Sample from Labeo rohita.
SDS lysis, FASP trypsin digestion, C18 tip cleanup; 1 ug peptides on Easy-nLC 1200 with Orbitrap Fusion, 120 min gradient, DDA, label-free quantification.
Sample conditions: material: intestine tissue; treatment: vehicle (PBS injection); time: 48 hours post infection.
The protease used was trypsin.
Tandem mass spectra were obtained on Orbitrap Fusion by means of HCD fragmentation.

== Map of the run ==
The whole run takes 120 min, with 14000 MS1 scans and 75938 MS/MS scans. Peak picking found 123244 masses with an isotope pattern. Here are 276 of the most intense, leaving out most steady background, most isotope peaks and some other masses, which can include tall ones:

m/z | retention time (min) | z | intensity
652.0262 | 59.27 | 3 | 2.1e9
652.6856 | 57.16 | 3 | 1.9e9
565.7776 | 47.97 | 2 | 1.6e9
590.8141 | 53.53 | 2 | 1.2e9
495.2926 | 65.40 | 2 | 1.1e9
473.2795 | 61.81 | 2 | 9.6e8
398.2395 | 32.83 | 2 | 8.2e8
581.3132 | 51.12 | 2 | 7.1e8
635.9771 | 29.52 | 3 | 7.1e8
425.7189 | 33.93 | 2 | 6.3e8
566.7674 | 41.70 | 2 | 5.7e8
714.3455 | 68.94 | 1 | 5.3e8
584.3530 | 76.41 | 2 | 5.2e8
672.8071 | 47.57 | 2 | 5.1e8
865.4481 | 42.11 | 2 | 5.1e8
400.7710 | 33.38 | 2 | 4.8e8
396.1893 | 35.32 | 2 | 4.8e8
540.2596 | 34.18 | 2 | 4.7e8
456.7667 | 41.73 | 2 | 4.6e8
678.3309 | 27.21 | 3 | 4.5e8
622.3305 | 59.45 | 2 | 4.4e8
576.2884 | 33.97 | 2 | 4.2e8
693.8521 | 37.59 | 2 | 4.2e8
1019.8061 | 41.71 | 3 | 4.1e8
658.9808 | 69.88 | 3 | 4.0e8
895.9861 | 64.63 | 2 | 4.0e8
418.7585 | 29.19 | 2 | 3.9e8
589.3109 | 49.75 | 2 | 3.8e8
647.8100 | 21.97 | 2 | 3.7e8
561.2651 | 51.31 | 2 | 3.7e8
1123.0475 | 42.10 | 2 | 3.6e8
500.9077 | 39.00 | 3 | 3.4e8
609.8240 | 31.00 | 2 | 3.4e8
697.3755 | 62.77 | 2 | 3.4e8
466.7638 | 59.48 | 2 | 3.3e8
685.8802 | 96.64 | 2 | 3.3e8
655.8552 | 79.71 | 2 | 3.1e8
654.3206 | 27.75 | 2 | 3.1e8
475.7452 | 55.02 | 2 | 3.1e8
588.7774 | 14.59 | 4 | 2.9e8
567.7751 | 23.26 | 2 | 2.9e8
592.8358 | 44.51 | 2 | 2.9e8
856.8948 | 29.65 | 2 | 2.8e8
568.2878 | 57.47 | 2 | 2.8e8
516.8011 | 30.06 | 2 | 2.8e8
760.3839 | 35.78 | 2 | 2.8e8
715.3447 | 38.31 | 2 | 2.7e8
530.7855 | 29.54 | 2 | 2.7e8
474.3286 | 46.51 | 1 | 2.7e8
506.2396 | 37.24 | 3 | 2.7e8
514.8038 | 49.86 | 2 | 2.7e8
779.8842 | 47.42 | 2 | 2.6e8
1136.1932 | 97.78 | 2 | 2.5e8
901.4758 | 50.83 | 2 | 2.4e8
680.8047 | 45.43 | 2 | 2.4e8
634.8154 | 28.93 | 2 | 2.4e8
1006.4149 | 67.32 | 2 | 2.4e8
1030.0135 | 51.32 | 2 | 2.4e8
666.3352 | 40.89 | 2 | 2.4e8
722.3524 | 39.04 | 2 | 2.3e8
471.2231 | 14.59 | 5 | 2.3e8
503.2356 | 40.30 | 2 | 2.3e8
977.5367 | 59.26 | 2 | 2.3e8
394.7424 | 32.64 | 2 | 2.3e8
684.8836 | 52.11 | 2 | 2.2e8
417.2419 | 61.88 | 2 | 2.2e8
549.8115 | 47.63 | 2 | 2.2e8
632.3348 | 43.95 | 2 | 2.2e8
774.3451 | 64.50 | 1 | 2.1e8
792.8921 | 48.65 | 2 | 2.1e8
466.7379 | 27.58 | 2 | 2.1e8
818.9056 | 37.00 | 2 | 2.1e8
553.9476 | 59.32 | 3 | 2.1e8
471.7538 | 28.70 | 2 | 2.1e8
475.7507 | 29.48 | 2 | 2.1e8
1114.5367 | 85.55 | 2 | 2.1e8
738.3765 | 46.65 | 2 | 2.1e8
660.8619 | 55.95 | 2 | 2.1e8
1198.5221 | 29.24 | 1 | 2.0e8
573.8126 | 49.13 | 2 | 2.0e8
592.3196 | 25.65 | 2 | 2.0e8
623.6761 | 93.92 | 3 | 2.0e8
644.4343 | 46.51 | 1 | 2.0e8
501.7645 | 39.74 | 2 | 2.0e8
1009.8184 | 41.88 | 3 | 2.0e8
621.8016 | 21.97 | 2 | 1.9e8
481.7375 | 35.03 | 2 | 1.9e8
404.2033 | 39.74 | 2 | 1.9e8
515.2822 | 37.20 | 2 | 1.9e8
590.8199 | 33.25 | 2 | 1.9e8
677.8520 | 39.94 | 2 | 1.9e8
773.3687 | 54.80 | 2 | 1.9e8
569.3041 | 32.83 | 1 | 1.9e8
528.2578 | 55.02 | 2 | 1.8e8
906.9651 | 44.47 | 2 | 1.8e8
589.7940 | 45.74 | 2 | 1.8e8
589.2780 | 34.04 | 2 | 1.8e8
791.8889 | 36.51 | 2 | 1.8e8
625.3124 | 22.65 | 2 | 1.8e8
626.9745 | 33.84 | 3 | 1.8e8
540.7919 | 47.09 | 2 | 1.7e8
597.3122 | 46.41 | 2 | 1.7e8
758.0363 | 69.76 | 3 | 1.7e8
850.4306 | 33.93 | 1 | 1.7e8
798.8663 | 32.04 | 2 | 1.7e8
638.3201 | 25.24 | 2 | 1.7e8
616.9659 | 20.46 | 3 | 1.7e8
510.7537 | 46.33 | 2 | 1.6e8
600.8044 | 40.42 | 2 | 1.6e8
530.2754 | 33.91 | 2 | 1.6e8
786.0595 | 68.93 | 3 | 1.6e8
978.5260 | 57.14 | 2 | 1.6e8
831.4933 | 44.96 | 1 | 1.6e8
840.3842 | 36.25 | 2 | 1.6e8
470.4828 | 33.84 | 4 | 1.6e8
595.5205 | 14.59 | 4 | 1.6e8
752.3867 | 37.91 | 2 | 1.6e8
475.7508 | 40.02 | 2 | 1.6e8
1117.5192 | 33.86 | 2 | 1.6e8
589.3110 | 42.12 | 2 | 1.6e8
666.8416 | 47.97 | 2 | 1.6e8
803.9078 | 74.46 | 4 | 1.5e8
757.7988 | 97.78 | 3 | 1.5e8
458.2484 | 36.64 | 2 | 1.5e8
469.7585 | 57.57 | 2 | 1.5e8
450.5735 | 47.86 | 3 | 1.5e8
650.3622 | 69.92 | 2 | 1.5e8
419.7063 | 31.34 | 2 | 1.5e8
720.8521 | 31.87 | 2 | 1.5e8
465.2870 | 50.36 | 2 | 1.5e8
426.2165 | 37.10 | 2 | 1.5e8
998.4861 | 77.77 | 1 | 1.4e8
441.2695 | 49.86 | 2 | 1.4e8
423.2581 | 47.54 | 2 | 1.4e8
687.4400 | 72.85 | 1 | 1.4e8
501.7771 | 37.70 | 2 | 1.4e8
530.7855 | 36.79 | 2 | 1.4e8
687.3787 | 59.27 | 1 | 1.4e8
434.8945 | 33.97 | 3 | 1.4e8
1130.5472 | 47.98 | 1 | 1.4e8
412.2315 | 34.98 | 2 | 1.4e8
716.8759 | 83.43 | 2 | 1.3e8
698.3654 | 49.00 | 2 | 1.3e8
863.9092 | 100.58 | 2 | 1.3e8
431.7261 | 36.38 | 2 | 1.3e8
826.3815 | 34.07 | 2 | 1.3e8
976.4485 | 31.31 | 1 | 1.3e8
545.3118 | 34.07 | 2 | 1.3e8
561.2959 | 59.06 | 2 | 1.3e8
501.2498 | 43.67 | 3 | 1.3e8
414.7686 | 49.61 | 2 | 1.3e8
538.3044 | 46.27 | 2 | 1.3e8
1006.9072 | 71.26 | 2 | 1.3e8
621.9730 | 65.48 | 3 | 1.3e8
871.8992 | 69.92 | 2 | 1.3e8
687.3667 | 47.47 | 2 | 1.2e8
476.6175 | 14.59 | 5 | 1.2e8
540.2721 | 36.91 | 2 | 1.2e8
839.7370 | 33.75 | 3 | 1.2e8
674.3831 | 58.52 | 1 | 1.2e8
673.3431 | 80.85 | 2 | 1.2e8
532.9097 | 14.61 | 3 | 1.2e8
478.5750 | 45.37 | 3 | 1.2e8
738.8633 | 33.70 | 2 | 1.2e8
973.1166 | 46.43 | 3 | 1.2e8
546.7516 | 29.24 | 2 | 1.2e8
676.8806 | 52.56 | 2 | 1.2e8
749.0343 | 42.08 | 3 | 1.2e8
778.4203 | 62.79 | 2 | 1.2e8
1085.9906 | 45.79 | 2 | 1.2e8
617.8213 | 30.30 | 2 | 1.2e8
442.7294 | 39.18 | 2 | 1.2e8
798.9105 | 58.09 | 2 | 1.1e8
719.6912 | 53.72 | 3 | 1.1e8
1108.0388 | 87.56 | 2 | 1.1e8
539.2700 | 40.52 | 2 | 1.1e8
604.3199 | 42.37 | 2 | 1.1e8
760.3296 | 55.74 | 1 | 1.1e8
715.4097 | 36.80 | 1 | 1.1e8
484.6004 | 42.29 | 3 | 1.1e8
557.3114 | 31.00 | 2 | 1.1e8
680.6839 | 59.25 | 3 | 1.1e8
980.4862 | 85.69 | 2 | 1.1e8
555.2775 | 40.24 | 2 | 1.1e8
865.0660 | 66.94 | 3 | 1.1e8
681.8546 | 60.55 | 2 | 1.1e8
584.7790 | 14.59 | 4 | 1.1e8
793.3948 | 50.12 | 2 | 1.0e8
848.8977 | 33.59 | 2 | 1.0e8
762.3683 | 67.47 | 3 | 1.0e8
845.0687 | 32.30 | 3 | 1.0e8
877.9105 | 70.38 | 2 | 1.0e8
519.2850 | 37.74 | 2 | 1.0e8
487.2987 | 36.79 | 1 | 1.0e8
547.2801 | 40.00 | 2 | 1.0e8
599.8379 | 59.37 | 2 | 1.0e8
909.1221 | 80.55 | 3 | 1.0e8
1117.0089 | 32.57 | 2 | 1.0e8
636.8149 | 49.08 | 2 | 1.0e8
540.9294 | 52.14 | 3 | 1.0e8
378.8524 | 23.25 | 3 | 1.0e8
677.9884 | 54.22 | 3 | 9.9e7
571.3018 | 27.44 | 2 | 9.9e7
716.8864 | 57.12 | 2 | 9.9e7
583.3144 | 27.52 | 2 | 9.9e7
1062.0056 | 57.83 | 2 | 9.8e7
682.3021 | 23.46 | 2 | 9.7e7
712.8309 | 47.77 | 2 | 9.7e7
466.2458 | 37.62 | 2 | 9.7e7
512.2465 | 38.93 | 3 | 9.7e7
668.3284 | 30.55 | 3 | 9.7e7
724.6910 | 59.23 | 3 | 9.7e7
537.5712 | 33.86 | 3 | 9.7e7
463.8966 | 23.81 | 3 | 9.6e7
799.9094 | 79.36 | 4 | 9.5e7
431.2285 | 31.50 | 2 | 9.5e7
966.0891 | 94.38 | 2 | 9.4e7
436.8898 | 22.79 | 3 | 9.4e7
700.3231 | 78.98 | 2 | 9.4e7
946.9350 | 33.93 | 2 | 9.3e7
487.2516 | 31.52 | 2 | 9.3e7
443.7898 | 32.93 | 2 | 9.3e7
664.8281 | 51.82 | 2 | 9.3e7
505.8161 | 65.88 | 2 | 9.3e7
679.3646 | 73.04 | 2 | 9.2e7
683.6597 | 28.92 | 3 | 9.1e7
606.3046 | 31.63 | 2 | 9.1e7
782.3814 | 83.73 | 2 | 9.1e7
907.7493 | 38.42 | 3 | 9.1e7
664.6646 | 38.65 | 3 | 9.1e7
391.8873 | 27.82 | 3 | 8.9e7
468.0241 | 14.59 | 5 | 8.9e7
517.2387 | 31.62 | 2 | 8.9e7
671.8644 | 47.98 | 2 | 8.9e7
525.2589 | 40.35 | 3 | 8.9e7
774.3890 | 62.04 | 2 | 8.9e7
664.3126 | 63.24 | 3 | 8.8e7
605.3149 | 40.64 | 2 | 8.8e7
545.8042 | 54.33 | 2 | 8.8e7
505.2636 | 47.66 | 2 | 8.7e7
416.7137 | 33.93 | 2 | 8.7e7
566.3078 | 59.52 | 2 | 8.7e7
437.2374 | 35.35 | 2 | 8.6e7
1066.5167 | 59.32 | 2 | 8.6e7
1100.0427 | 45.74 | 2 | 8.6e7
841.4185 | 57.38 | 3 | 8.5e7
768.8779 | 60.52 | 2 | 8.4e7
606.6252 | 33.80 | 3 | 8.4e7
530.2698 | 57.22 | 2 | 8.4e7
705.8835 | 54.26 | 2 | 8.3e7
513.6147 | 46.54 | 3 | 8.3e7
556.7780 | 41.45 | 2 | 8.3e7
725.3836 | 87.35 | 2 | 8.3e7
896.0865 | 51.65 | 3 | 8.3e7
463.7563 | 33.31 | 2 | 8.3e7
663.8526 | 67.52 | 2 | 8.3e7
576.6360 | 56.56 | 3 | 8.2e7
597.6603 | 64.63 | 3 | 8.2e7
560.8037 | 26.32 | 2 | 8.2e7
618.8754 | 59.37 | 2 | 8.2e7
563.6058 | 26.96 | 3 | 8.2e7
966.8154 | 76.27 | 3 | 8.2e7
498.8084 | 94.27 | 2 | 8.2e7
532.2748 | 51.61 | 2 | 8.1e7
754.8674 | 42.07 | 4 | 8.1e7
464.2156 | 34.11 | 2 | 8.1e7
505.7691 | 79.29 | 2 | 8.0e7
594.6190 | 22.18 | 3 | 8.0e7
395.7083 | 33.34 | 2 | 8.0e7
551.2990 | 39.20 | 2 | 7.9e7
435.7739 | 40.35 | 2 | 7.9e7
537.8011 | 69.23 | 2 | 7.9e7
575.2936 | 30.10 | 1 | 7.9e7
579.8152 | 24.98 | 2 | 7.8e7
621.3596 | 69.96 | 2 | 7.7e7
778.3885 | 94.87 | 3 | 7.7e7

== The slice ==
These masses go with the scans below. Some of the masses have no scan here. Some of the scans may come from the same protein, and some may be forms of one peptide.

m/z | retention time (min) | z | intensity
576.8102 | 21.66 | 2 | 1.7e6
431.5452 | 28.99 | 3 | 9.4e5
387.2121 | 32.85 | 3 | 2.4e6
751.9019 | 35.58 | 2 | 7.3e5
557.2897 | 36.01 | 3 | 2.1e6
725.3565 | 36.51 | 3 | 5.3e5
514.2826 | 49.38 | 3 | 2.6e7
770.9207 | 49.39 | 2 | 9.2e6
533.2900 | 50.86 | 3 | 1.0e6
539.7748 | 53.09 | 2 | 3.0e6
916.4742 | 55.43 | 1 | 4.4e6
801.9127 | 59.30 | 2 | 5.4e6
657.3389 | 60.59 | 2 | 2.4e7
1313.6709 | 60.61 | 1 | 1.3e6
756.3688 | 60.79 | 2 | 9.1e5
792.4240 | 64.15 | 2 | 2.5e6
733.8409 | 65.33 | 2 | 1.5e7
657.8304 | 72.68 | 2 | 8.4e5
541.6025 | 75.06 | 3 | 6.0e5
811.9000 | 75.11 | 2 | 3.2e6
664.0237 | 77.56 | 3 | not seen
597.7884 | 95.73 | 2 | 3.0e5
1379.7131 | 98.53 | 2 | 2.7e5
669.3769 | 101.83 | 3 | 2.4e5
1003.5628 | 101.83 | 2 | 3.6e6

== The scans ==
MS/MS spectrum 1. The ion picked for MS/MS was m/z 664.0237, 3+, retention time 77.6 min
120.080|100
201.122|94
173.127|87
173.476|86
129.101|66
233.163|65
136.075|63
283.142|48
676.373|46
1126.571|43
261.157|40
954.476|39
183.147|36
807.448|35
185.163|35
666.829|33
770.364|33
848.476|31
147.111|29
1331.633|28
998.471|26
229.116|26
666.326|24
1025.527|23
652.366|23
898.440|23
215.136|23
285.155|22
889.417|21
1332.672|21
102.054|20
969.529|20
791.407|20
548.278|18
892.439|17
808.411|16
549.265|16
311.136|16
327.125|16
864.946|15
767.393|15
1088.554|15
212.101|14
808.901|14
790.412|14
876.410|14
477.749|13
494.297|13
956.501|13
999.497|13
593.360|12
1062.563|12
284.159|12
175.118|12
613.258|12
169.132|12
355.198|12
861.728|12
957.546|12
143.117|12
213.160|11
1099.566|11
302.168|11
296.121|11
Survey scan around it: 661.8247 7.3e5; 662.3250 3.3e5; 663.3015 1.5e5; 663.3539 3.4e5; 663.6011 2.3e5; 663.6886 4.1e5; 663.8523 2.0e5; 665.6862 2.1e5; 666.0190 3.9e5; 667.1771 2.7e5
Candidates:
1. LFIGNLPNDITDPEFRK via the M+1 peak	90%
From: Splicing factor, proline- and glutamine-rich (H4Q32_006128, A0ABQ8LQ81)
Marked peaks: 147.111: y1; 676.373: y5; 791.407: y6; 892.439: y7; 1331.633: y11; 666.326: y11²⁺; 808.411: y14²⁺; 864.946: y15²⁺; 261.157: b2; 129.101: y1-H2O; 233.163: a2; 285.155: int(IGN); 327.125: int(PND); 102.054: Imm-E; 120.080: Imm-F; 666.829: y11²⁺ 13C

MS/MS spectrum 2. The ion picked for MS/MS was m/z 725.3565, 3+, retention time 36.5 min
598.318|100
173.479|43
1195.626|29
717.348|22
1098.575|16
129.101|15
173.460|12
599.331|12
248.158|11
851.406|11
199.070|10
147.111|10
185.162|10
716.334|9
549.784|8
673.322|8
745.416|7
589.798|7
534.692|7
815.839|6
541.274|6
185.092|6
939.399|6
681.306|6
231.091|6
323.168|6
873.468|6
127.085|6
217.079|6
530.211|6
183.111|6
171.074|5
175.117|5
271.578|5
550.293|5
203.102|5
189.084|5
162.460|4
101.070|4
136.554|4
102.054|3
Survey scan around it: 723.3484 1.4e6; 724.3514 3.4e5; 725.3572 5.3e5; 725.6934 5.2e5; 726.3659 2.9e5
Candidates:
1. DTEQTTTTTPPQQQQQITK	90%
From: Splicing factor, proline- and glutamine-rich (H4Q32_006128, A0ABQ8LQ81)
Marked peaks: 147.111: y1; 248.158: y2; 745.416: y6; 873.468: y7; 1098.575: y9; 1195.626: y10; 598.318: y10²⁺; 217.079: b2; 129.101: y1-H2O; 541.274: y9-NH3²⁺; 199.070: b2-H2O; 189.084: a2; 323.168: int(PPQ); 101.070: Imm-Q; 102.054: Imm-E

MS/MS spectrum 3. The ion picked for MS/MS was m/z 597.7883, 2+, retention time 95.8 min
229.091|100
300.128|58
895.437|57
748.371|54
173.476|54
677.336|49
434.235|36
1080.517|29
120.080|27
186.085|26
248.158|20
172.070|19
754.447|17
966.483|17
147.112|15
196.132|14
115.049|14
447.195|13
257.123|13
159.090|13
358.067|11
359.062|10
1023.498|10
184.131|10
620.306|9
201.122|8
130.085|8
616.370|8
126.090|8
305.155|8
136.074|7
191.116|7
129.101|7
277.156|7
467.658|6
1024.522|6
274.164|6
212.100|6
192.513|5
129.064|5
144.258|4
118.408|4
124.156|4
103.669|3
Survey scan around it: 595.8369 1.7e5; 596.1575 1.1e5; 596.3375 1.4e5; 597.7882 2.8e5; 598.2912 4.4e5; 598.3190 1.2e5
Candidates:
1. NGQQVTDGFTK	50%
2. something else	50%
From: Vitellogenin (H4Q32_023893, A0ABQ8L2X7), if the peptide is right
Marked peaks: 147.112: y1; 248.158: y2; 895.437: y8; 1023.498: y9; 1080.517: y10; 172.070: b2; 300.128: b3; 129.101: y1-H2O; 130.085: y1-NH3; 434.235: y4-H2O; 120.080: Imm-F

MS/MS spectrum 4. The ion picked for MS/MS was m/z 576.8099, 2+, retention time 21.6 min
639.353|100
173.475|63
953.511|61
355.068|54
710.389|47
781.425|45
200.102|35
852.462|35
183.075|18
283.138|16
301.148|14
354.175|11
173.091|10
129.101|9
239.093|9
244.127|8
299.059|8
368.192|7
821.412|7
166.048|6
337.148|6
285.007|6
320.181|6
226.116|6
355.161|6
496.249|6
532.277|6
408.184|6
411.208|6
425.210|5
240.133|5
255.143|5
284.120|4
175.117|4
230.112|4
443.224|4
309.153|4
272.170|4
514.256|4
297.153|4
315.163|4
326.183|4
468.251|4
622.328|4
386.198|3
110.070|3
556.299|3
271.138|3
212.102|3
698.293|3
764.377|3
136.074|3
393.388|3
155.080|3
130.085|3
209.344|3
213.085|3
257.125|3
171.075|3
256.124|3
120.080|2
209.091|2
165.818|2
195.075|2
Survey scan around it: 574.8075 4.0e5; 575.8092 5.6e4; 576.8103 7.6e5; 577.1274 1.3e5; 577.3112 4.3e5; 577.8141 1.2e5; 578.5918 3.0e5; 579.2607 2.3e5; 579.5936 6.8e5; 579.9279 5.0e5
Candidates: no confident match

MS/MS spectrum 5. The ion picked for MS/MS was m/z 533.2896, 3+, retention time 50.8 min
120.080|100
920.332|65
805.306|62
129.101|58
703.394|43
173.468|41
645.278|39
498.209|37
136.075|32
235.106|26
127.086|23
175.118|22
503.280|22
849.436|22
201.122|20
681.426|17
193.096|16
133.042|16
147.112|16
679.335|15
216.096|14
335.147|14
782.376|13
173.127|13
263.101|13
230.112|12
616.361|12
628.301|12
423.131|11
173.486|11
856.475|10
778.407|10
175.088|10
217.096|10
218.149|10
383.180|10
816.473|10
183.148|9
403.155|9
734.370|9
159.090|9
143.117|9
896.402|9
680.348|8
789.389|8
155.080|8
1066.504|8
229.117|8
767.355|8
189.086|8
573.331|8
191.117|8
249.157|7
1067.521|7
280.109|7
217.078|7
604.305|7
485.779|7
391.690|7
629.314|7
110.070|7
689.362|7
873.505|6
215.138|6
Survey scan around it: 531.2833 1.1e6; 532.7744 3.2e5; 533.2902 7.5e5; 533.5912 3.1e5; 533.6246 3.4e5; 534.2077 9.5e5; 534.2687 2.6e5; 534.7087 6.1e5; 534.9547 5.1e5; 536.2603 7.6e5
Candidates:
1. (+57.02)-VKNDNPGISIGDIAK	65%
2. something else	35%
From: High mobility group protein B2 (H4Q32_005065, A0ABQ8MZV9), if the peptide is right
Marked peaks: 147.112: y1; 218.149: y2; 503.280: y5; 616.361: y6; 703.394: y7; 816.473: y8; 873.505: y9; 485.779: y10²⁺; 628.301: b5; 782.376: b7; 391.690: b7²⁺; 201.122: y2-NH3; 856.475: y9-NH3; 191.117: b3-H2O²⁺; 383.180: b7-NH3²⁺; 129.101: a1

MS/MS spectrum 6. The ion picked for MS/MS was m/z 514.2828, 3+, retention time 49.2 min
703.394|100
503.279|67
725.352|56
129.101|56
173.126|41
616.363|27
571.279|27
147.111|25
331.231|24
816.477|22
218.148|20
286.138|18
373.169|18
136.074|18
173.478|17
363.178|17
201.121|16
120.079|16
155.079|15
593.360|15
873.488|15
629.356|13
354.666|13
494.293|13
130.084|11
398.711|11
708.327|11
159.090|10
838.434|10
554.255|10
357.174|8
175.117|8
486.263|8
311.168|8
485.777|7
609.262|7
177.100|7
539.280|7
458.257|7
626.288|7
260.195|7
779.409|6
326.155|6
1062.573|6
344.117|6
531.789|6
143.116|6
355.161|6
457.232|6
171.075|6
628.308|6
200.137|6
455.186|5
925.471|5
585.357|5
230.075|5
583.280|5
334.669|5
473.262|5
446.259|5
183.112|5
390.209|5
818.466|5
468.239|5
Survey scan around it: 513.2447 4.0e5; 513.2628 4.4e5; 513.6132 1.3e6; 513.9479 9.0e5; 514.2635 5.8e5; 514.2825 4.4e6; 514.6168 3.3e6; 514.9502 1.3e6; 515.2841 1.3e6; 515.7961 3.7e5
Candidates:
1. VKNDNPGISIGDIAK	99%
From: High mobility group protein B2 (H4Q32_005065, A0ABQ8MZV9)
Marked peaks: 147.111: y1; 218.148: y2; 331.231: y3; 446.259: y4; 503.279: y5; 616.363: y6; 703.394: y7; 816.477: y8; 873.488: y9; 485.777: y10²⁺; 457.232: b4; 571.279: b5; 286.138: b5²⁺; 334.669: b6²⁺; 725.352: b7; 363.178: b7²⁺; 838.434: b8; 925.471: b9; 129.101: y1-H2O; 130.084: y1-NH3; 200.137: y2-H2O; 201.121: y2-NH3; 554.255: b5-NH3; 326.155: b6-NH3²⁺; 708.327: b7-NH3; 354.666: b7-NH3²⁺; 539.280: b11-H2O²⁺; 155.079: int(PG); 230.075: int(ND); 344.117: int(NDN); 357.174: int(GDIA); 373.169: int(SIGD)

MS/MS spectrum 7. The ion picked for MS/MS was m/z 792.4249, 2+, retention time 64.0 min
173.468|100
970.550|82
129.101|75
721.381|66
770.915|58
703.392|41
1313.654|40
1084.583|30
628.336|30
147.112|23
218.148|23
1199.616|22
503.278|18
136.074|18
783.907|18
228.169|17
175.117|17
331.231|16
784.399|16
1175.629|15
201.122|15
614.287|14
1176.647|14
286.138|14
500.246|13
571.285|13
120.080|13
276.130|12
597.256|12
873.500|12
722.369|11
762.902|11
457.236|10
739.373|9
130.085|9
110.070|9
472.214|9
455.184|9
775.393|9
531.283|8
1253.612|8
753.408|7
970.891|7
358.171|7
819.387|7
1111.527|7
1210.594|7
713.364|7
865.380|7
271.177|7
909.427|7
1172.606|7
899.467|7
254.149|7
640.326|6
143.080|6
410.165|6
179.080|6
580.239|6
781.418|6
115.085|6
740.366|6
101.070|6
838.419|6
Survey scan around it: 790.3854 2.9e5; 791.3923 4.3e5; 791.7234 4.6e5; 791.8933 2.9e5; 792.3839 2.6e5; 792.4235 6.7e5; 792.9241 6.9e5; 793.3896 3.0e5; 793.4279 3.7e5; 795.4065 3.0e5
Relative to scan 6, the neutral mass is about 43.01 Da heavier. Shared peaks include that scan's y1, y2, y3, y5, y7 and y9. Shifted by that mass: that scan's b4 to 500.246, b5 to 614.287.
Candidates:
1. (+43.01)-VKNDNPGISIGDIAK	90%
From: High mobility group protein B2 (H4Q32_005065, A0ABQ8MZV9)
Marked peaks: 147.112: y1; 218.148: y2; 331.231: y3; 503.278: y5; 703.392: y7; 873.500: y9; 970.550: y10; 1084.583: y11; 1199.616: y12; 1313.654: y13; 721.381: y14²⁺; 143.080: b1; 271.177: b2; 500.246: b4; 614.287: b5; 1253.612: b12; 129.101: y1-H2O; 130.085: y1-NH3; 201.122: y2-NH3; 254.149: b2-NH3; 597.256: b5-NH3; 115.085: a1; 783.907: p-NH3²⁺; 286.138: int(IGD); 358.171: int(KND); 472.214: int(KNDN)

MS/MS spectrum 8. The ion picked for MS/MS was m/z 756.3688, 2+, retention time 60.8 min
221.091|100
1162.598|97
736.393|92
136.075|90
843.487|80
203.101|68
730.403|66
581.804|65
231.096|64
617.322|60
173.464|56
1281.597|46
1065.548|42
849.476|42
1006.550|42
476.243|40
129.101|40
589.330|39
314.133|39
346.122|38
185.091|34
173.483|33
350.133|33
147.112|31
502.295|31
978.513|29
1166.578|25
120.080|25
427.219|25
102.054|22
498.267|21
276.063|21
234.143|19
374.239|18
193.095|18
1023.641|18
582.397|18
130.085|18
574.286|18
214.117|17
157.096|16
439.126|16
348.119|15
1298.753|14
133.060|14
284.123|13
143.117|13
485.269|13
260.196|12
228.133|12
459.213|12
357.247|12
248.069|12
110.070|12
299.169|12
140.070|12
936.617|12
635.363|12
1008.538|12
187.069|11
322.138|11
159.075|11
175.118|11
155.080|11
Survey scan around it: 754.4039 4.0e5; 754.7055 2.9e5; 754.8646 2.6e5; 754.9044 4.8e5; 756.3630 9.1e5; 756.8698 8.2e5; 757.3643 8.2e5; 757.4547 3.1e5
Candidates:
1. YGEPSEIFINQSK	90%
From: Splicing factor, proline- and glutamine-rich (H4Q32_006128, A0ABQ8LQ81)
Marked peaks: 147.112: y1; 234.143: y2; 476.243: y4; 589.330: y5; 736.393: y6; 849.476: y7; 978.513: y8; 1065.548: y9; 1162.598: y10; 581.804: y10²⁺; 221.091: b2; 350.133: b3; 129.101: y1-H2O; 130.085: y1-NH3; 459.213: y4-NH3; 193.095: a2; 322.138: a3; 157.096: int(PS-CO); 159.075: int(GE-CO); 185.091: int(PS); 187.069: int(GE); 228.133: int(IN); 284.123: int(GEP); 314.133: int(EPS); 427.219: int(PSEI); 574.286: int(PSEIF); 102.054: Imm-E; 120.080: Imm-F; 136.075: Imm-Y
Looks chimeric with: TEDC(+57.02)YLLDQGGIK [z=2] - 231.096: b2; 260.196: y2; 346.122: b3; 374.239: y4; 502.295: y5; 617.322: y6; 730.403: y7; 843.487: y8; 1006.550: y9; 1166.578: y10; 1281.597: y11

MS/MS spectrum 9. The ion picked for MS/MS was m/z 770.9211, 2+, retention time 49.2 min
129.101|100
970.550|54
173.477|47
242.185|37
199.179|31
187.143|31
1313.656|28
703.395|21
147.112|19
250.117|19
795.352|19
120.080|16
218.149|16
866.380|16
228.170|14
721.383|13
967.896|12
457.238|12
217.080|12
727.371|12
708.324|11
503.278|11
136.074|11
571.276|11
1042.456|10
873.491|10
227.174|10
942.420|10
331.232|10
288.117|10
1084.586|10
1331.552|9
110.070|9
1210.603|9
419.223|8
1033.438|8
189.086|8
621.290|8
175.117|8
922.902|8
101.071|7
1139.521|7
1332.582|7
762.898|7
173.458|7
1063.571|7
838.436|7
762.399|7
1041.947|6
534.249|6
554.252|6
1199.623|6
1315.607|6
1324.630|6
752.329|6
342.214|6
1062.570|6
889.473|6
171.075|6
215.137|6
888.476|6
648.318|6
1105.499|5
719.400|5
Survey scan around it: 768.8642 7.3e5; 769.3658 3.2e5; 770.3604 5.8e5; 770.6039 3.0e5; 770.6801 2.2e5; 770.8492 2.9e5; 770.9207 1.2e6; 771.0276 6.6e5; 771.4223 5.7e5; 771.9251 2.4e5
The same neutral mass as scan 6, in a different charge state and at about the same time. Recurring here: that scan's b5, b8, y1, y2, y3, y5, y7 and y9.
Candidates:
1. VKNDNPGISIGDIAK	99%
From: High mobility group protein B2 (H4Q32_005065, A0ABQ8MZV9)
Marked peaks: 147.112: y1; 218.149: y2; 331.232: y3; 503.278: y5; 703.395: y7; 873.491: y9; 970.550: y10; 1084.586: y11; 1199.623: y12; 1313.656: y13; 721.383: y14²⁺; 228.170: b2; 342.214: b3; 457.238: b4; 571.276: b5; 838.436: b8; 1210.603: b12; 129.101: y1-H2O; 554.252: b5-NH3; 708.324: b7-NH3; 762.399: p-NH3²⁺; 762.898: p-NH3²⁺ 13C

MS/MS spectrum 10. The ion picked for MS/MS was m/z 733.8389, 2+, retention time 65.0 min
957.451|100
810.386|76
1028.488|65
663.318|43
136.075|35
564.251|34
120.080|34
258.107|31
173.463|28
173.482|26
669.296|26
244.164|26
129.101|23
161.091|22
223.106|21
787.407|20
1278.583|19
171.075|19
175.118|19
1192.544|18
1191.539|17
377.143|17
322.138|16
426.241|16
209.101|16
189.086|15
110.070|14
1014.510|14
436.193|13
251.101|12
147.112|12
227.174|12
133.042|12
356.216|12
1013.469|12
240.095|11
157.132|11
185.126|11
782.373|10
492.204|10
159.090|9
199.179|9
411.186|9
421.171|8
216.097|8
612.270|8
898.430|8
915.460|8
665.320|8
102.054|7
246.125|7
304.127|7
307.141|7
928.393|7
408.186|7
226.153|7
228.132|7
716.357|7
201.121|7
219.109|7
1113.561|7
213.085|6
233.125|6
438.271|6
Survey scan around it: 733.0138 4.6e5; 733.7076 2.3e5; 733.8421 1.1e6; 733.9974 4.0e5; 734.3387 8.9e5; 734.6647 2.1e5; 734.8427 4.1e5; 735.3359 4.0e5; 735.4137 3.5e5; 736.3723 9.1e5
Candidates:
1. TSSYAFFVQTC(+57.02)R	99%
From: High mobility group protein B2 (H4Q32_005065, A0ABQ8MZV9)
Marked peaks: 175.118: y1; 436.193: y3; 564.251: y4; 663.318: y5; 810.386: y6; 957.451: y7; 1028.488: y8; 1278.583: y10; 189.086: b2; 171.075: b2-H2O; 258.107: b3-H2O; 421.171: b4-H2O; 492.204: b5-H2O; 1013.469: b9-H2O; 161.091: a2; 219.109: int(AF); 223.106: int(SY-CO); 228.132: int(VQ); 251.101: int(SY); 304.127: int(SYA-H2O); 322.138: int(SYA); 120.080: Imm-F; 133.042: Imm-C(cam); 136.075: Imm-Y

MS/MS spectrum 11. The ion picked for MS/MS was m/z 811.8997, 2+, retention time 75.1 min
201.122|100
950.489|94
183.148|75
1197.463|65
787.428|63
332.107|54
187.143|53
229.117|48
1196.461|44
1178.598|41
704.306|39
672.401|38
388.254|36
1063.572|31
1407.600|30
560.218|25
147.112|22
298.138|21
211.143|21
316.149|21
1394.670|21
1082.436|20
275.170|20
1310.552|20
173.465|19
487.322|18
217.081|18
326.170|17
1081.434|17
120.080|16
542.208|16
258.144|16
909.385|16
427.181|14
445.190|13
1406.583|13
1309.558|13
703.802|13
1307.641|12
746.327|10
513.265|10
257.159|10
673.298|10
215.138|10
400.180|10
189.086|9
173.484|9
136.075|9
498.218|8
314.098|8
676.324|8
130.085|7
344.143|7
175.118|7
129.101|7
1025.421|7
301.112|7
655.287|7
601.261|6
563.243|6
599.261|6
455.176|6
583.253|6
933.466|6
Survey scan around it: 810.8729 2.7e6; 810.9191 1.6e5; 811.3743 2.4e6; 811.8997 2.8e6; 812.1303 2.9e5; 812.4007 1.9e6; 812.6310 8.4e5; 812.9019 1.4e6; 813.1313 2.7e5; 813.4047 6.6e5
Candidates:
1. DLSEDLYDGQVLQK	99%
From: Alpha-parvin (H4Q32_000995, A0ABQ8MH61)
Marked peaks: 147.112: y1; 275.170: y2; 388.254: y3; 487.322: y4; 672.401: y6; 787.428: y7; 950.489: y8; 1063.572: y9; 1178.598: y10; 1307.641: y11; 1394.670: y12; 229.117: b2; 316.149: b3; 445.190: b4; 560.218: b5; 673.298: b6; 129.101: y1-H2O; 130.085: y1-NH3; 257.159: y2-H2O; 258.144: y2-NH3; 933.466: y8-NH3; 298.138: b3-H2O; 427.181: b4-H2O; 542.208: b5-H2O; 655.287: b6-H2O; 201.122: a2; 189.086: int(SE-CO); 217.081: int(SE); 301.112: int(DGQ); 314.098: int(SED-H2O); 332.107: int(SED); 400.180: int(DGQV); 136.075: Imm-Y

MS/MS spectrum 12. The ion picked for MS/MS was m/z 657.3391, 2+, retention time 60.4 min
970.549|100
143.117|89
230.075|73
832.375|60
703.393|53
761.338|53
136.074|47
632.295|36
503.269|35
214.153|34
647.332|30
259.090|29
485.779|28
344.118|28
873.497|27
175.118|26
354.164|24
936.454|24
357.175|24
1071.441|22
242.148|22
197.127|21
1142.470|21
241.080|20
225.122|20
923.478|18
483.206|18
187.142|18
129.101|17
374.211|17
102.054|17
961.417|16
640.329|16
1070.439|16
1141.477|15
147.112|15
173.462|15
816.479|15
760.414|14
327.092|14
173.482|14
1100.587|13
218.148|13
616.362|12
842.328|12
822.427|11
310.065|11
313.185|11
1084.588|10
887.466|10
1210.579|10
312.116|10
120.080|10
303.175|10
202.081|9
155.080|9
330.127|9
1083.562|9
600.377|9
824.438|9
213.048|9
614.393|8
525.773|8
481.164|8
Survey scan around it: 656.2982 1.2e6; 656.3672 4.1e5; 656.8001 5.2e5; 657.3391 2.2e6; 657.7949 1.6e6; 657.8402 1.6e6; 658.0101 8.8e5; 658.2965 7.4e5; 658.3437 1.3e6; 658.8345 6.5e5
Relative to scan 6, this peptide measures about 227.16 Da lighter. The peaks in common include that scan's y1, y2, y6, y7, y8, y9 and y10²⁺. Moved by the same mass: that scan's b4 to 230.075 (b2 here), b5 to 344.118 (b3 here).
Candidates:
1. NDNPGISIGDIAK	99%
From: High mobility group protein B2 (H4Q32_005065, A0ABQ8MZV9)
Marked peaks: 147.112: y1; 218.148: y2; 616.362: y6; 703.393: y7; 816.479: y8; 873.497: y9; 970.549: y10; 485.779: y10²⁺; 1084.588: y11; 230.075: b2; 344.118: b3; 129.101: y1-H2O; 213.048: b2-NH3; 327.092: b3-NH3; 481.164: b5-NH3; 202.081: a2; 357.175: int(GDIA)

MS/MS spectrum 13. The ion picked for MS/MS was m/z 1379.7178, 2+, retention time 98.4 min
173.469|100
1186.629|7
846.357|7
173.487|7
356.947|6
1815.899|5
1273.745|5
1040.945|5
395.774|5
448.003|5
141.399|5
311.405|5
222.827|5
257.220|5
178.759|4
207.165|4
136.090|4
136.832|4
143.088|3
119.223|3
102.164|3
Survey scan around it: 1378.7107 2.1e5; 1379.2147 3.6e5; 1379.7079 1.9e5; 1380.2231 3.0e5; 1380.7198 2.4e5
Candidates: no peptide assigned

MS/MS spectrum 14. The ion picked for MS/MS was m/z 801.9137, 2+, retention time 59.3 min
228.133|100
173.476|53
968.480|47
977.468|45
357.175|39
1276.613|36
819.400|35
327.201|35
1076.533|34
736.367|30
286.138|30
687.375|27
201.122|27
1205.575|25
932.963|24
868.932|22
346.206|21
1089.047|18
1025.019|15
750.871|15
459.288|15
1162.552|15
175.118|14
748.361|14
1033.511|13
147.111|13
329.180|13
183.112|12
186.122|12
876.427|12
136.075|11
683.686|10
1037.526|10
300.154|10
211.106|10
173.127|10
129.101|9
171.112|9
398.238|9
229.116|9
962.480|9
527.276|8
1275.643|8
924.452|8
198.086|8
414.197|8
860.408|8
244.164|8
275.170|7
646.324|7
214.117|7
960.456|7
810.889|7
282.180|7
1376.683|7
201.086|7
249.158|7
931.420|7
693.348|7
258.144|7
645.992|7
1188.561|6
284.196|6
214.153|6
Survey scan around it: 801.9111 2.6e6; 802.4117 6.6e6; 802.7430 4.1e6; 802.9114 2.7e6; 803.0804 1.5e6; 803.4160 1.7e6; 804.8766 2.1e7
Candidates:
1. LNVAEVTQC(+57.02)EIAQK	99%
From: Alpha-parvin (H4Q32_000995, A0ABQ8MH61)
Marked peaks: 147.111: y1; 275.170: y2; 346.206: y3; 459.288: y4; 748.361: y6; 876.427: y7; 977.468: y8; 1076.533: y9; 1205.575: y10; 1276.613: y11; 228.133: b2; 327.201: b3; 398.238: b4; 527.276: b5; 129.101: y1-H2O; 258.144: y2-NH3; 329.180: y3-NH3; 1188.561: y10-NH3; 736.367: y13-H2O²⁺; 211.106: b2-NH3; 171.112: int(VA); 173.127: int(VT-CO); 183.112: int(VT-H2O); 186.122: int(NV-CO); 201.086: int(AE); 201.122: int(VT); 214.117: int(NV); 229.116: int(EV); 300.154: int(VAE); 414.197: int(NVAE)

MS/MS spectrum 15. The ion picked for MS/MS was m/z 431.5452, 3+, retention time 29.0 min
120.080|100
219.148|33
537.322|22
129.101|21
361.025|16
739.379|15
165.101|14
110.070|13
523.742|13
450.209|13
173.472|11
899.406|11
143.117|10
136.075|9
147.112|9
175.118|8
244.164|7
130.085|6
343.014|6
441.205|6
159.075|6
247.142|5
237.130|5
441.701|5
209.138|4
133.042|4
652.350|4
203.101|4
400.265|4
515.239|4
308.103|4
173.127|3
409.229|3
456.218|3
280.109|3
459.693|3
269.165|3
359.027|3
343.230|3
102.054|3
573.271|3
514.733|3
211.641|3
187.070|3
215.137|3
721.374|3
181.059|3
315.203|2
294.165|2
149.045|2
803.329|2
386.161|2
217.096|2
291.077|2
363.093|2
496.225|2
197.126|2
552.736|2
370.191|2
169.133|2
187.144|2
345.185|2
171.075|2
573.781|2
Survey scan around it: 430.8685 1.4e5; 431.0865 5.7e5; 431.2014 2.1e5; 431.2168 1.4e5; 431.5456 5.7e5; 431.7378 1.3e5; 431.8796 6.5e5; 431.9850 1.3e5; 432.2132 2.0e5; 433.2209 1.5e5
Candidates:
1. FVFC(+57.02)SDHRPK	99%
From: High mobility group protein B2 (H4Q32_005065, A0ABQ8MZV9)
Marked peaks: 147.112: y1; 244.164: y2; 400.265: y3; 537.322: y4; 269.165: y4²⁺; 652.350: y5; 739.379: y6; 370.191: y6²⁺; 899.406: y7; 450.209: y7²⁺; 523.742: y8²⁺; 573.271: y9²⁺; 247.142: b2; 129.101: y1-H2O; 130.085: y1-NH3; 721.374: y6-H2O; 441.205: y7-H2O²⁺; 441.701: y7-NH3²⁺; 514.733: y8-H2O²⁺; 219.148: a2; 280.109: int(FC(+57.02)-CO); 294.165: int(HR); 308.103: int(FC(+57.02)); 363.093: int(C(+57.02)SD); 496.225: int(SDHR); 110.070: Imm-H; 120.080: Imm-F; 133.042: Imm-C(cam); 515.239: y8-H2O²⁺ 13C

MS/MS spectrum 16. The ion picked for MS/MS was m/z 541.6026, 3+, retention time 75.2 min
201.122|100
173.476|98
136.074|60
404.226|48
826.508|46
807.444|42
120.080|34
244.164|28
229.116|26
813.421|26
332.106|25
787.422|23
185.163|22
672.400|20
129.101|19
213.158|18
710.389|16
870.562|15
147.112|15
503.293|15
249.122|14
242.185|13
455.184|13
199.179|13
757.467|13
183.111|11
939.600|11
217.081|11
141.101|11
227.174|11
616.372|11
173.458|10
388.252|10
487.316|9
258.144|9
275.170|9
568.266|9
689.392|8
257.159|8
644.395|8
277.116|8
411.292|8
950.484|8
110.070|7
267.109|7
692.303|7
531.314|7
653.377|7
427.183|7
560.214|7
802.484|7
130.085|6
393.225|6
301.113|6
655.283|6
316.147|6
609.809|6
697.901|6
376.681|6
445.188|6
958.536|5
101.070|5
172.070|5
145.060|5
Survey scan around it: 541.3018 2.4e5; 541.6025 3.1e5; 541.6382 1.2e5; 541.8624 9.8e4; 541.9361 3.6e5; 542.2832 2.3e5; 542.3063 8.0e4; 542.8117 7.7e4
The same neutral mass as scan 11, at another charge and at about the same time. Shared peaks include that scan's b5, y1, y2, y3, y4, y6, y7 and y8.
Candidates:
1. DLSEDLYDGQVLQK	99%
From: Alpha-parvin (H4Q32_000995, A0ABQ8MH61)
Marked peaks: 147.112: y1; 275.170: y2; 388.252: y3; 487.316: y4; 244.164: y4²⁺; 672.400: y6; 787.422: y7; 950.484: y8; 229.116: b2; 316.147: b3; 445.188: b4; 560.214: b5; 129.101: y1-H2O; 130.085: y1-NH3; 257.159: y2-H2O; 258.144: y2-NH3; 427.183: b4-H2O; 655.283: b6-H2O; 201.122: a2; 301.113: int(DGQ); 332.106: int(SED); 101.070: Imm-Q; 136.074: Imm-Y

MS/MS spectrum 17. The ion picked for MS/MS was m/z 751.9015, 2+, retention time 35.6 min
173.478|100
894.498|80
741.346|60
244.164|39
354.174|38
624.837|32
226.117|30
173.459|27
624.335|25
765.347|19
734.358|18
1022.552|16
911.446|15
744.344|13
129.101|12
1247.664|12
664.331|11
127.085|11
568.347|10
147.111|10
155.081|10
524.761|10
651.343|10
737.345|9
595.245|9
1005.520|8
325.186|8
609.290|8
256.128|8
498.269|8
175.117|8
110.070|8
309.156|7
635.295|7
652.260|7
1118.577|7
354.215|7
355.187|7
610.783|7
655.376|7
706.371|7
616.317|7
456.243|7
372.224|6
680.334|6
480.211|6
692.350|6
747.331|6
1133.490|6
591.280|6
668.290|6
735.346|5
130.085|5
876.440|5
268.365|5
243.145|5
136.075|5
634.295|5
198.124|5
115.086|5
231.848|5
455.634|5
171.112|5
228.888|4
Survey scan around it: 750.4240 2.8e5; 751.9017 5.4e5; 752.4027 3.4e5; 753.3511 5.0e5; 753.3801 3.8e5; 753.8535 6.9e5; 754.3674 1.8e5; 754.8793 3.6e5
Candidates:
1. GPTPQQPAASPVQPK	99%
From: Splicing factor, proline- and glutamine-rich (H4Q32_006128, A0ABQ8LQ81)
Marked peaks: 147.111: y1; 244.164: y2; 372.224: y3; 568.347: y5; 655.376: y6; 894.498: y9; 1022.552: y10; 1247.664: y12; 624.335: y12²⁺; 155.081: b2; 256.128: b3; 609.290: b6; 129.101: y1-H2O; 130.085: y1-NH3; 1005.520: y10-NH3; 591.280: b6-H2O; 127.085: a2; 325.186: int(PVQ); 354.174: int(PQQ); 624.837: y12²⁺ 13C

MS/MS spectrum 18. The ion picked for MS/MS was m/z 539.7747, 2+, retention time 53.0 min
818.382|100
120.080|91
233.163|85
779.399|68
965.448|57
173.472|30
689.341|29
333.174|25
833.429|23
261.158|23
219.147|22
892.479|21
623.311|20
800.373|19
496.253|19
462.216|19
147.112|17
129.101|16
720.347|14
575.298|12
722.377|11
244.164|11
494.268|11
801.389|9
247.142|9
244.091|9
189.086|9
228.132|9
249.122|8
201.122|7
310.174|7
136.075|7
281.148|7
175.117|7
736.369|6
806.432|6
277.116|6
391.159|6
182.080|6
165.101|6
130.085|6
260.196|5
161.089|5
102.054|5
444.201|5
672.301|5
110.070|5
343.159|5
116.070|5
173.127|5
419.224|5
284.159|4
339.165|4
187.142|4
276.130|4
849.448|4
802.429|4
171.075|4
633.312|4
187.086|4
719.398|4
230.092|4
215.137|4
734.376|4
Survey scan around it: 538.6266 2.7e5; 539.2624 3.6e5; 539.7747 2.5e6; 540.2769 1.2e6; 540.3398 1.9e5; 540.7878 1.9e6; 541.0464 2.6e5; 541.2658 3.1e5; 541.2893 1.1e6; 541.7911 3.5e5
Candidates:
1. LFENLEGEK	99%
From: Alpha-parvin (H4Q32_000995, A0ABQ8MH61)
Marked peaks: 147.112: y1; 333.174: y3; 462.216: y4; 575.298: y5; 689.341: y6; 818.382: y7; 965.448: y8; 261.158: b2; 129.101: y1-H2O; 130.085: y1-NH3; 444.201: y4-H2O; 800.373: y7-H2O; 233.163: a2; 228.132: int(NL); 244.091: int(EN); 249.122: int(FE-CO); 277.116: int(FE); 391.159: int(FEN); 102.054: Imm-E; 120.080: Imm-F

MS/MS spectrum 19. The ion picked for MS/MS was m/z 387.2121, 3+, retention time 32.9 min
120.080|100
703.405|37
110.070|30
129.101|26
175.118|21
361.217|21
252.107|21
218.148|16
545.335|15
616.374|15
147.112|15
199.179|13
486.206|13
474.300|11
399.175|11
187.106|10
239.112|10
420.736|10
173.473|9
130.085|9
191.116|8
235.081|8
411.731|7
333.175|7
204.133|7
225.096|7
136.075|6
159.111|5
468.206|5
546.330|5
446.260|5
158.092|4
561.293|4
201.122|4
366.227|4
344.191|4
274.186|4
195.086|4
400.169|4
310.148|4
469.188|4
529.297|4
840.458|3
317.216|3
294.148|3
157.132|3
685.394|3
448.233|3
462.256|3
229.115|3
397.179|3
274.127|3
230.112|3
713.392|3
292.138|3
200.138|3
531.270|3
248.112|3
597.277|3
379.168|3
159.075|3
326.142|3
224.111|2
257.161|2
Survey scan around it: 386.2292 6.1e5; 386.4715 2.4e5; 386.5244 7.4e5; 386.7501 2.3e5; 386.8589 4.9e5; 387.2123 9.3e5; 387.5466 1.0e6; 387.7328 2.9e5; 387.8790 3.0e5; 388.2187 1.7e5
Candidates:
1. FATHSAALSVR	99%
From: Splicing factor, proline- and glutamine-rich (H4Q32_006128, A0ABQ8LQ81)
Marked peaks: 175.118: y1; 274.186: y2; 361.217: y3; 474.300: y4; 545.335: y5; 616.374: y6; 703.405: y7; 840.458: y8; 420.736: y8²⁺; 229.115: b4²⁺; 158.092: y1-NH3; 257.161: y2-NH3; 344.191: y3-NH3; 685.394: y7-H2O; 411.731: y8-H2O²⁺; 462.256: y9-H2O²⁺; 597.277: b6-H2O; 191.116: a2; 159.075: int(SA); 159.111: int(SV-CO); 187.106: int(SV); 201.122: int(LS); 225.096: int(HS); 230.112: int(SAA); 239.112: int(TH); 292.138: int(ATH-H2O); 310.148: int(ATH); 326.142: int(THS); 397.179: int(ATHS); 110.070: Imm-H; 120.080: Imm-F
Looks chimeric with: NHFSPELDAK [z=3] - 147.112: y1; 218.148: y2; 252.107: b2; 333.175: y3; 399.175: b3; 446.260: y4; 486.206: b4

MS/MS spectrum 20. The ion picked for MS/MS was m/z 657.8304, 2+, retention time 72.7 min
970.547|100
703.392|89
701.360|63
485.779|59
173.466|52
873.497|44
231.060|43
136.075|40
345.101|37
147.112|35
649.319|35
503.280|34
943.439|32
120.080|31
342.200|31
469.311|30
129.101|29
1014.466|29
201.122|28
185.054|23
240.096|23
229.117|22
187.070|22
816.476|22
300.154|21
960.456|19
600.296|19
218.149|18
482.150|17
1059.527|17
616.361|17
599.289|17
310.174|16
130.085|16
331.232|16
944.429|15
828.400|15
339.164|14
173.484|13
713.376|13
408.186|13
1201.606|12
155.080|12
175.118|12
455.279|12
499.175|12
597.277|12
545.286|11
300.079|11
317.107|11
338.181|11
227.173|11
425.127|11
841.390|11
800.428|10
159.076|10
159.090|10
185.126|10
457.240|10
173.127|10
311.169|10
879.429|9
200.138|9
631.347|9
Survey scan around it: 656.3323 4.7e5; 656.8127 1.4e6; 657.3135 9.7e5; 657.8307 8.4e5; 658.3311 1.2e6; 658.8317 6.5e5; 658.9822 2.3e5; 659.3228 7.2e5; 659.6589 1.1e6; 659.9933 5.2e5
Against scan 12, the neutral mass is about 0.98 Da heavier. Recurring here: that scan's y1, y2, y6, y7, y8, y9, y10 and y10²⁺. Moved by the same mass: scan 12's b2 to 231.060, b3 to 345.101.
Candidates:
1. N(+0.98)DNPGISIGDIAK	95%
From: High mobility group protein B2 (H4Q32_005065, A0ABQ8MZV9)
Marked peaks: 147.112: y1; 218.149: y2; 331.232: y3; 503.280: y5; 616.361: y6; 703.392: y7; 816.476: y8; 873.497: y9; 970.547: y10; 485.779: y10²⁺; 231.060: b2; 345.101: b3; 499.175: b5; 129.101: y1-H2O; 130.085: y1-NH3; 200.138: y2-H2O; 201.122: y2-NH3; 425.127: b4-NH3; 482.150: b5-NH3; 317.107: a3; 155.080: int(PG); 185.126: int(IA); 229.117: int(DI); 300.154: int(DIA)

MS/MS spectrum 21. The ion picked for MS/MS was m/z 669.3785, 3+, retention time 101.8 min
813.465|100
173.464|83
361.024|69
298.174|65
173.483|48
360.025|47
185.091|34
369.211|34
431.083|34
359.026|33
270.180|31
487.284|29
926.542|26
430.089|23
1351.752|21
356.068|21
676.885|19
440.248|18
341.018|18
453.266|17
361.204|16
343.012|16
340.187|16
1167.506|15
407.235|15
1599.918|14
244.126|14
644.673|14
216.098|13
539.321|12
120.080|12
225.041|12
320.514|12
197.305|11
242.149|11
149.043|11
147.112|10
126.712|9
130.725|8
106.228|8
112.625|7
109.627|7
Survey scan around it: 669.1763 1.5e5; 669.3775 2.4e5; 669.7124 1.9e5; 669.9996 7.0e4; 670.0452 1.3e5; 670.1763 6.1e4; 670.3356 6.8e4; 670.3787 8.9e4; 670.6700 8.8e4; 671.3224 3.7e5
Candidates:
1. (+42.01)-AAIAATNPSQLLPLELVDK	90%
From: U6 snRNA-associated Sm-like protein LSm5 (LSM5, A0ABQ8M6Y5)
Marked peaks: 147.112: y1; 361.204: y3; 813.465: y7; 407.235: y7²⁺; 926.542: y8; 185.091: b2; 298.174: b3; 369.211: b4; 440.248: b5; 244.126: y2-H2O; 270.180: a3; 453.266: int(LPLE)

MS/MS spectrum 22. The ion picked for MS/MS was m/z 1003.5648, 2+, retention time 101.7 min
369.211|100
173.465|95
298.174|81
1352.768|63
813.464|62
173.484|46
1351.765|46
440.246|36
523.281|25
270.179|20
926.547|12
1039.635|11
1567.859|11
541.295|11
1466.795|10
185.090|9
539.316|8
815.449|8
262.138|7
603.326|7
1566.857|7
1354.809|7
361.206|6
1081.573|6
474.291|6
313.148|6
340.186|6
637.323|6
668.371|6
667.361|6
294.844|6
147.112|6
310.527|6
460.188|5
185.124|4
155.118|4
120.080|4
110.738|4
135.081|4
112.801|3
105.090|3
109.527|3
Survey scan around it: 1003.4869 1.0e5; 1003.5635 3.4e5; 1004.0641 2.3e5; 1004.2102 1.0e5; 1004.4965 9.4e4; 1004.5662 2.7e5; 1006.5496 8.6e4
Same neutral mass as scan 21, in a different charge state and at about the same time. Shared peaks include scan 21's b2, b3, b4, b5, y1, y3, y7 and y8.
Candidates:
1. (+42.01)-AAIAATNPSQLLPLELVDK	99%
From: U6 snRNA-associated Sm-like protein LSm5 (LSM5, A0ABQ8M6Y5)
Marked peaks: 147.112: y1; 262.138: y2; 361.206: y3; 474.291: y4; 603.326: y5; 813.464: y7; 926.547: y8; 1039.635: y9; 1351.765: y12; 1566.857: y14; 185.090: b2; 298.174: b3; 369.211: b4; 440.246: b5; 541.295: b6; 523.281: b6-H2O; 637.323: b7-H2O; 270.179: a3; 313.148: int(TNP); 340.186: int(PLE); 539.316: int(PSQLL); 667.361: int(PLELVD); 1352.768: y12 13C; 1567.859: y14 13C

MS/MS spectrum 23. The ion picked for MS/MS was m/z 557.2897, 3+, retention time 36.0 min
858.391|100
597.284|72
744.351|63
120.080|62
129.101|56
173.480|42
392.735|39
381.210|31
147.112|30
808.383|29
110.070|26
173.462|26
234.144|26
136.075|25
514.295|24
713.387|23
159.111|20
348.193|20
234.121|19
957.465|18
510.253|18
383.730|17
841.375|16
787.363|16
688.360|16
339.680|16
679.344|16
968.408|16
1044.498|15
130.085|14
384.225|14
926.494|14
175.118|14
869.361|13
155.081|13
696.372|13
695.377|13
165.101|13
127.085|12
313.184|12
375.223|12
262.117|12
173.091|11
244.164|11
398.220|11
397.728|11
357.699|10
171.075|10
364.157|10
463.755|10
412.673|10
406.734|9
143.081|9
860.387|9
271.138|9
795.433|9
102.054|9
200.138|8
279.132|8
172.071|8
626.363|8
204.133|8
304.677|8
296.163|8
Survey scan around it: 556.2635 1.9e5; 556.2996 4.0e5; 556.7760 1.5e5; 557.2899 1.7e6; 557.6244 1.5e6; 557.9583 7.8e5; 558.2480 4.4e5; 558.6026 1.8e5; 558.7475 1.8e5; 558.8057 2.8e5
Candidates:
1. KKNPGTSVNFSEFSK	99%
From: High mobility group protein B2 (H4Q32_005065, A0ABQ8MZV9)
Marked peaks: 147.112: y1; 234.144: y2; 381.210: y3; 510.253: y4; 597.284: y5; 744.351: y6; 858.391: y7; 957.465: y8; 1044.498: y9; 129.101: b2²⁺; 626.363: b6; 713.387: b7; 406.734: b8²⁺; 926.494: b9; 463.755: b9²⁺; 130.085: y1-NH3; 841.375: y7-NH3; 304.677: b6-H2O²⁺; 695.377: b7-H2O; 696.372: b7-NH3; 348.193: b7-H2O²⁺; 795.433: b8-NH3; 397.728: b8-H2O²⁺; 398.220: b8-NH3²⁺; 127.085: int(PG-CO); 155.081: int(PG); 234.121: int(NF-CO); 262.117: int(NF); 102.054: Imm-E; 120.080: Imm-F

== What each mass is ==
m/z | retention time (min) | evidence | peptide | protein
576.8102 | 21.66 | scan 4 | unknown | -
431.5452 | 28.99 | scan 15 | FVFC(+57.02)SDHRPK | High mobility group protein B2 (A0ABQ8MZV9)
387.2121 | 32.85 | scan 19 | FATHSAALSVR | Splicing factor, proline- and glutamine-rich (A0ABQ8LQ81)
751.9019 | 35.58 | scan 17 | GPTPQQPAASPVQPK | Splicing factor, proline- and glutamine-rich (A0ABQ8LQ81)
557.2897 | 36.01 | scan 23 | KKNPGTSVNFSEFSK | High mobility group protein B2 (A0ABQ8MZV9)
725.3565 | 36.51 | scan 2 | DTEQTTTTTPPQQQQQITK | Splicing factor, proline- and glutamine-rich (A0ABQ8LQ81)
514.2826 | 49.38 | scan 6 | VKNDNPGISIGDIAK | High mobility group protein B2 (A0ABQ8MZV9)
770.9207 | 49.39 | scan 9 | VKNDNPGISIGDIAK | High mobility group protein B2 (A0ABQ8MZV9)
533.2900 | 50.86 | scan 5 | (+57.02)-VKNDNPGISIGDIAK (uncertain) | High mobility group protein B2 (A0ABQ8MZV9), if the peptide is right
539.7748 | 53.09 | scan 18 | LFENLEGEK | Alpha-parvin (A0ABQ8MH61)
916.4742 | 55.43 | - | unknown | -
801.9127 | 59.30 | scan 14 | LNVAEVTQC(+57.02)EIAQK | Alpha-parvin (A0ABQ8MH61)
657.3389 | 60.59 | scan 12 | NDNPGISIGDIAK | High mobility group protein B2 (A0ABQ8MZV9)
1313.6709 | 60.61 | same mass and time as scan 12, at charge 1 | NDNPGISIGDIAK | High mobility group protein B2 (A0ABQ8MZV9)
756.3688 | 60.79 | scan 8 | YGEPSEIFINQSK | Splicing factor, proline- and glutamine-rich (A0ABQ8LQ81)
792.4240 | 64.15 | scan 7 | (+43.01)-VKNDNPGISIGDIAK | High mobility group protein B2 (A0ABQ8MZV9)
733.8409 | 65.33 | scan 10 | TSSYAFFVQTC(+57.02)R | High mobility group protein B2 (A0ABQ8MZV9)
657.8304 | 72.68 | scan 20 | N(+0.98)DNPGISIGDIAK | High mobility group protein B2 (A0ABQ8MZV9)
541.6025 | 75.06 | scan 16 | DLSEDLYDGQVLQK | Alpha-parvin (A0ABQ8MH61)
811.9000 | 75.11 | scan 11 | DLSEDLYDGQVLQK | Alpha-parvin (A0ABQ8MH61)
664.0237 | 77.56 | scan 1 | LFIGNLPNDITDPEFRK via the M+1 peak | Splicing factor, proline- and glutamine-rich (A0ABQ8LQ81)
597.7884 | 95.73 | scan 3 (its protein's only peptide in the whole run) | NGQQVTDGFTK (uncertain) | Vitellogenin (A0ABQ8L2X7), if the peptide is right (rests on one peptide)
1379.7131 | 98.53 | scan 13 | unknown | -
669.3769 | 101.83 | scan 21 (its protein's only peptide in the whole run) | (+42.01)-AAIAATNPSQLLPLELVDK | LSM5 (rests on one peptide)
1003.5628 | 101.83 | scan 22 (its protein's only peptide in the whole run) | (+42.01)-AAIAATNPSQLLPLELVDK | LSM5 (rests on one peptide)

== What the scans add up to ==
- Scans 1, 2, 8, 17 and 19: 5 peptides of Splicing factor, proline- and glutamine-rich (H4Q32_006128, A0ABQ8LQ81). These scans cover residues 95-109, 153-171, 202-218, 223-235 and 269-279 of its 598 residues.
- Scans 6, 7, 9, 10, 12, 15, 20 and 23: 5 peptides of High mobility group protein B2 (H4Q32_005065, A0ABQ8MZV9). These scans cover residues 12-23, 28-42 and 103-127 of its 215 residues. Scan 5 may belong here too.
- Scans 11, 14, 16 and 18: 3 peptides of Alpha-parvin (H4Q32_000995, A0ABQ8MH61). These scans cover residues 113-149 of its 370 residues.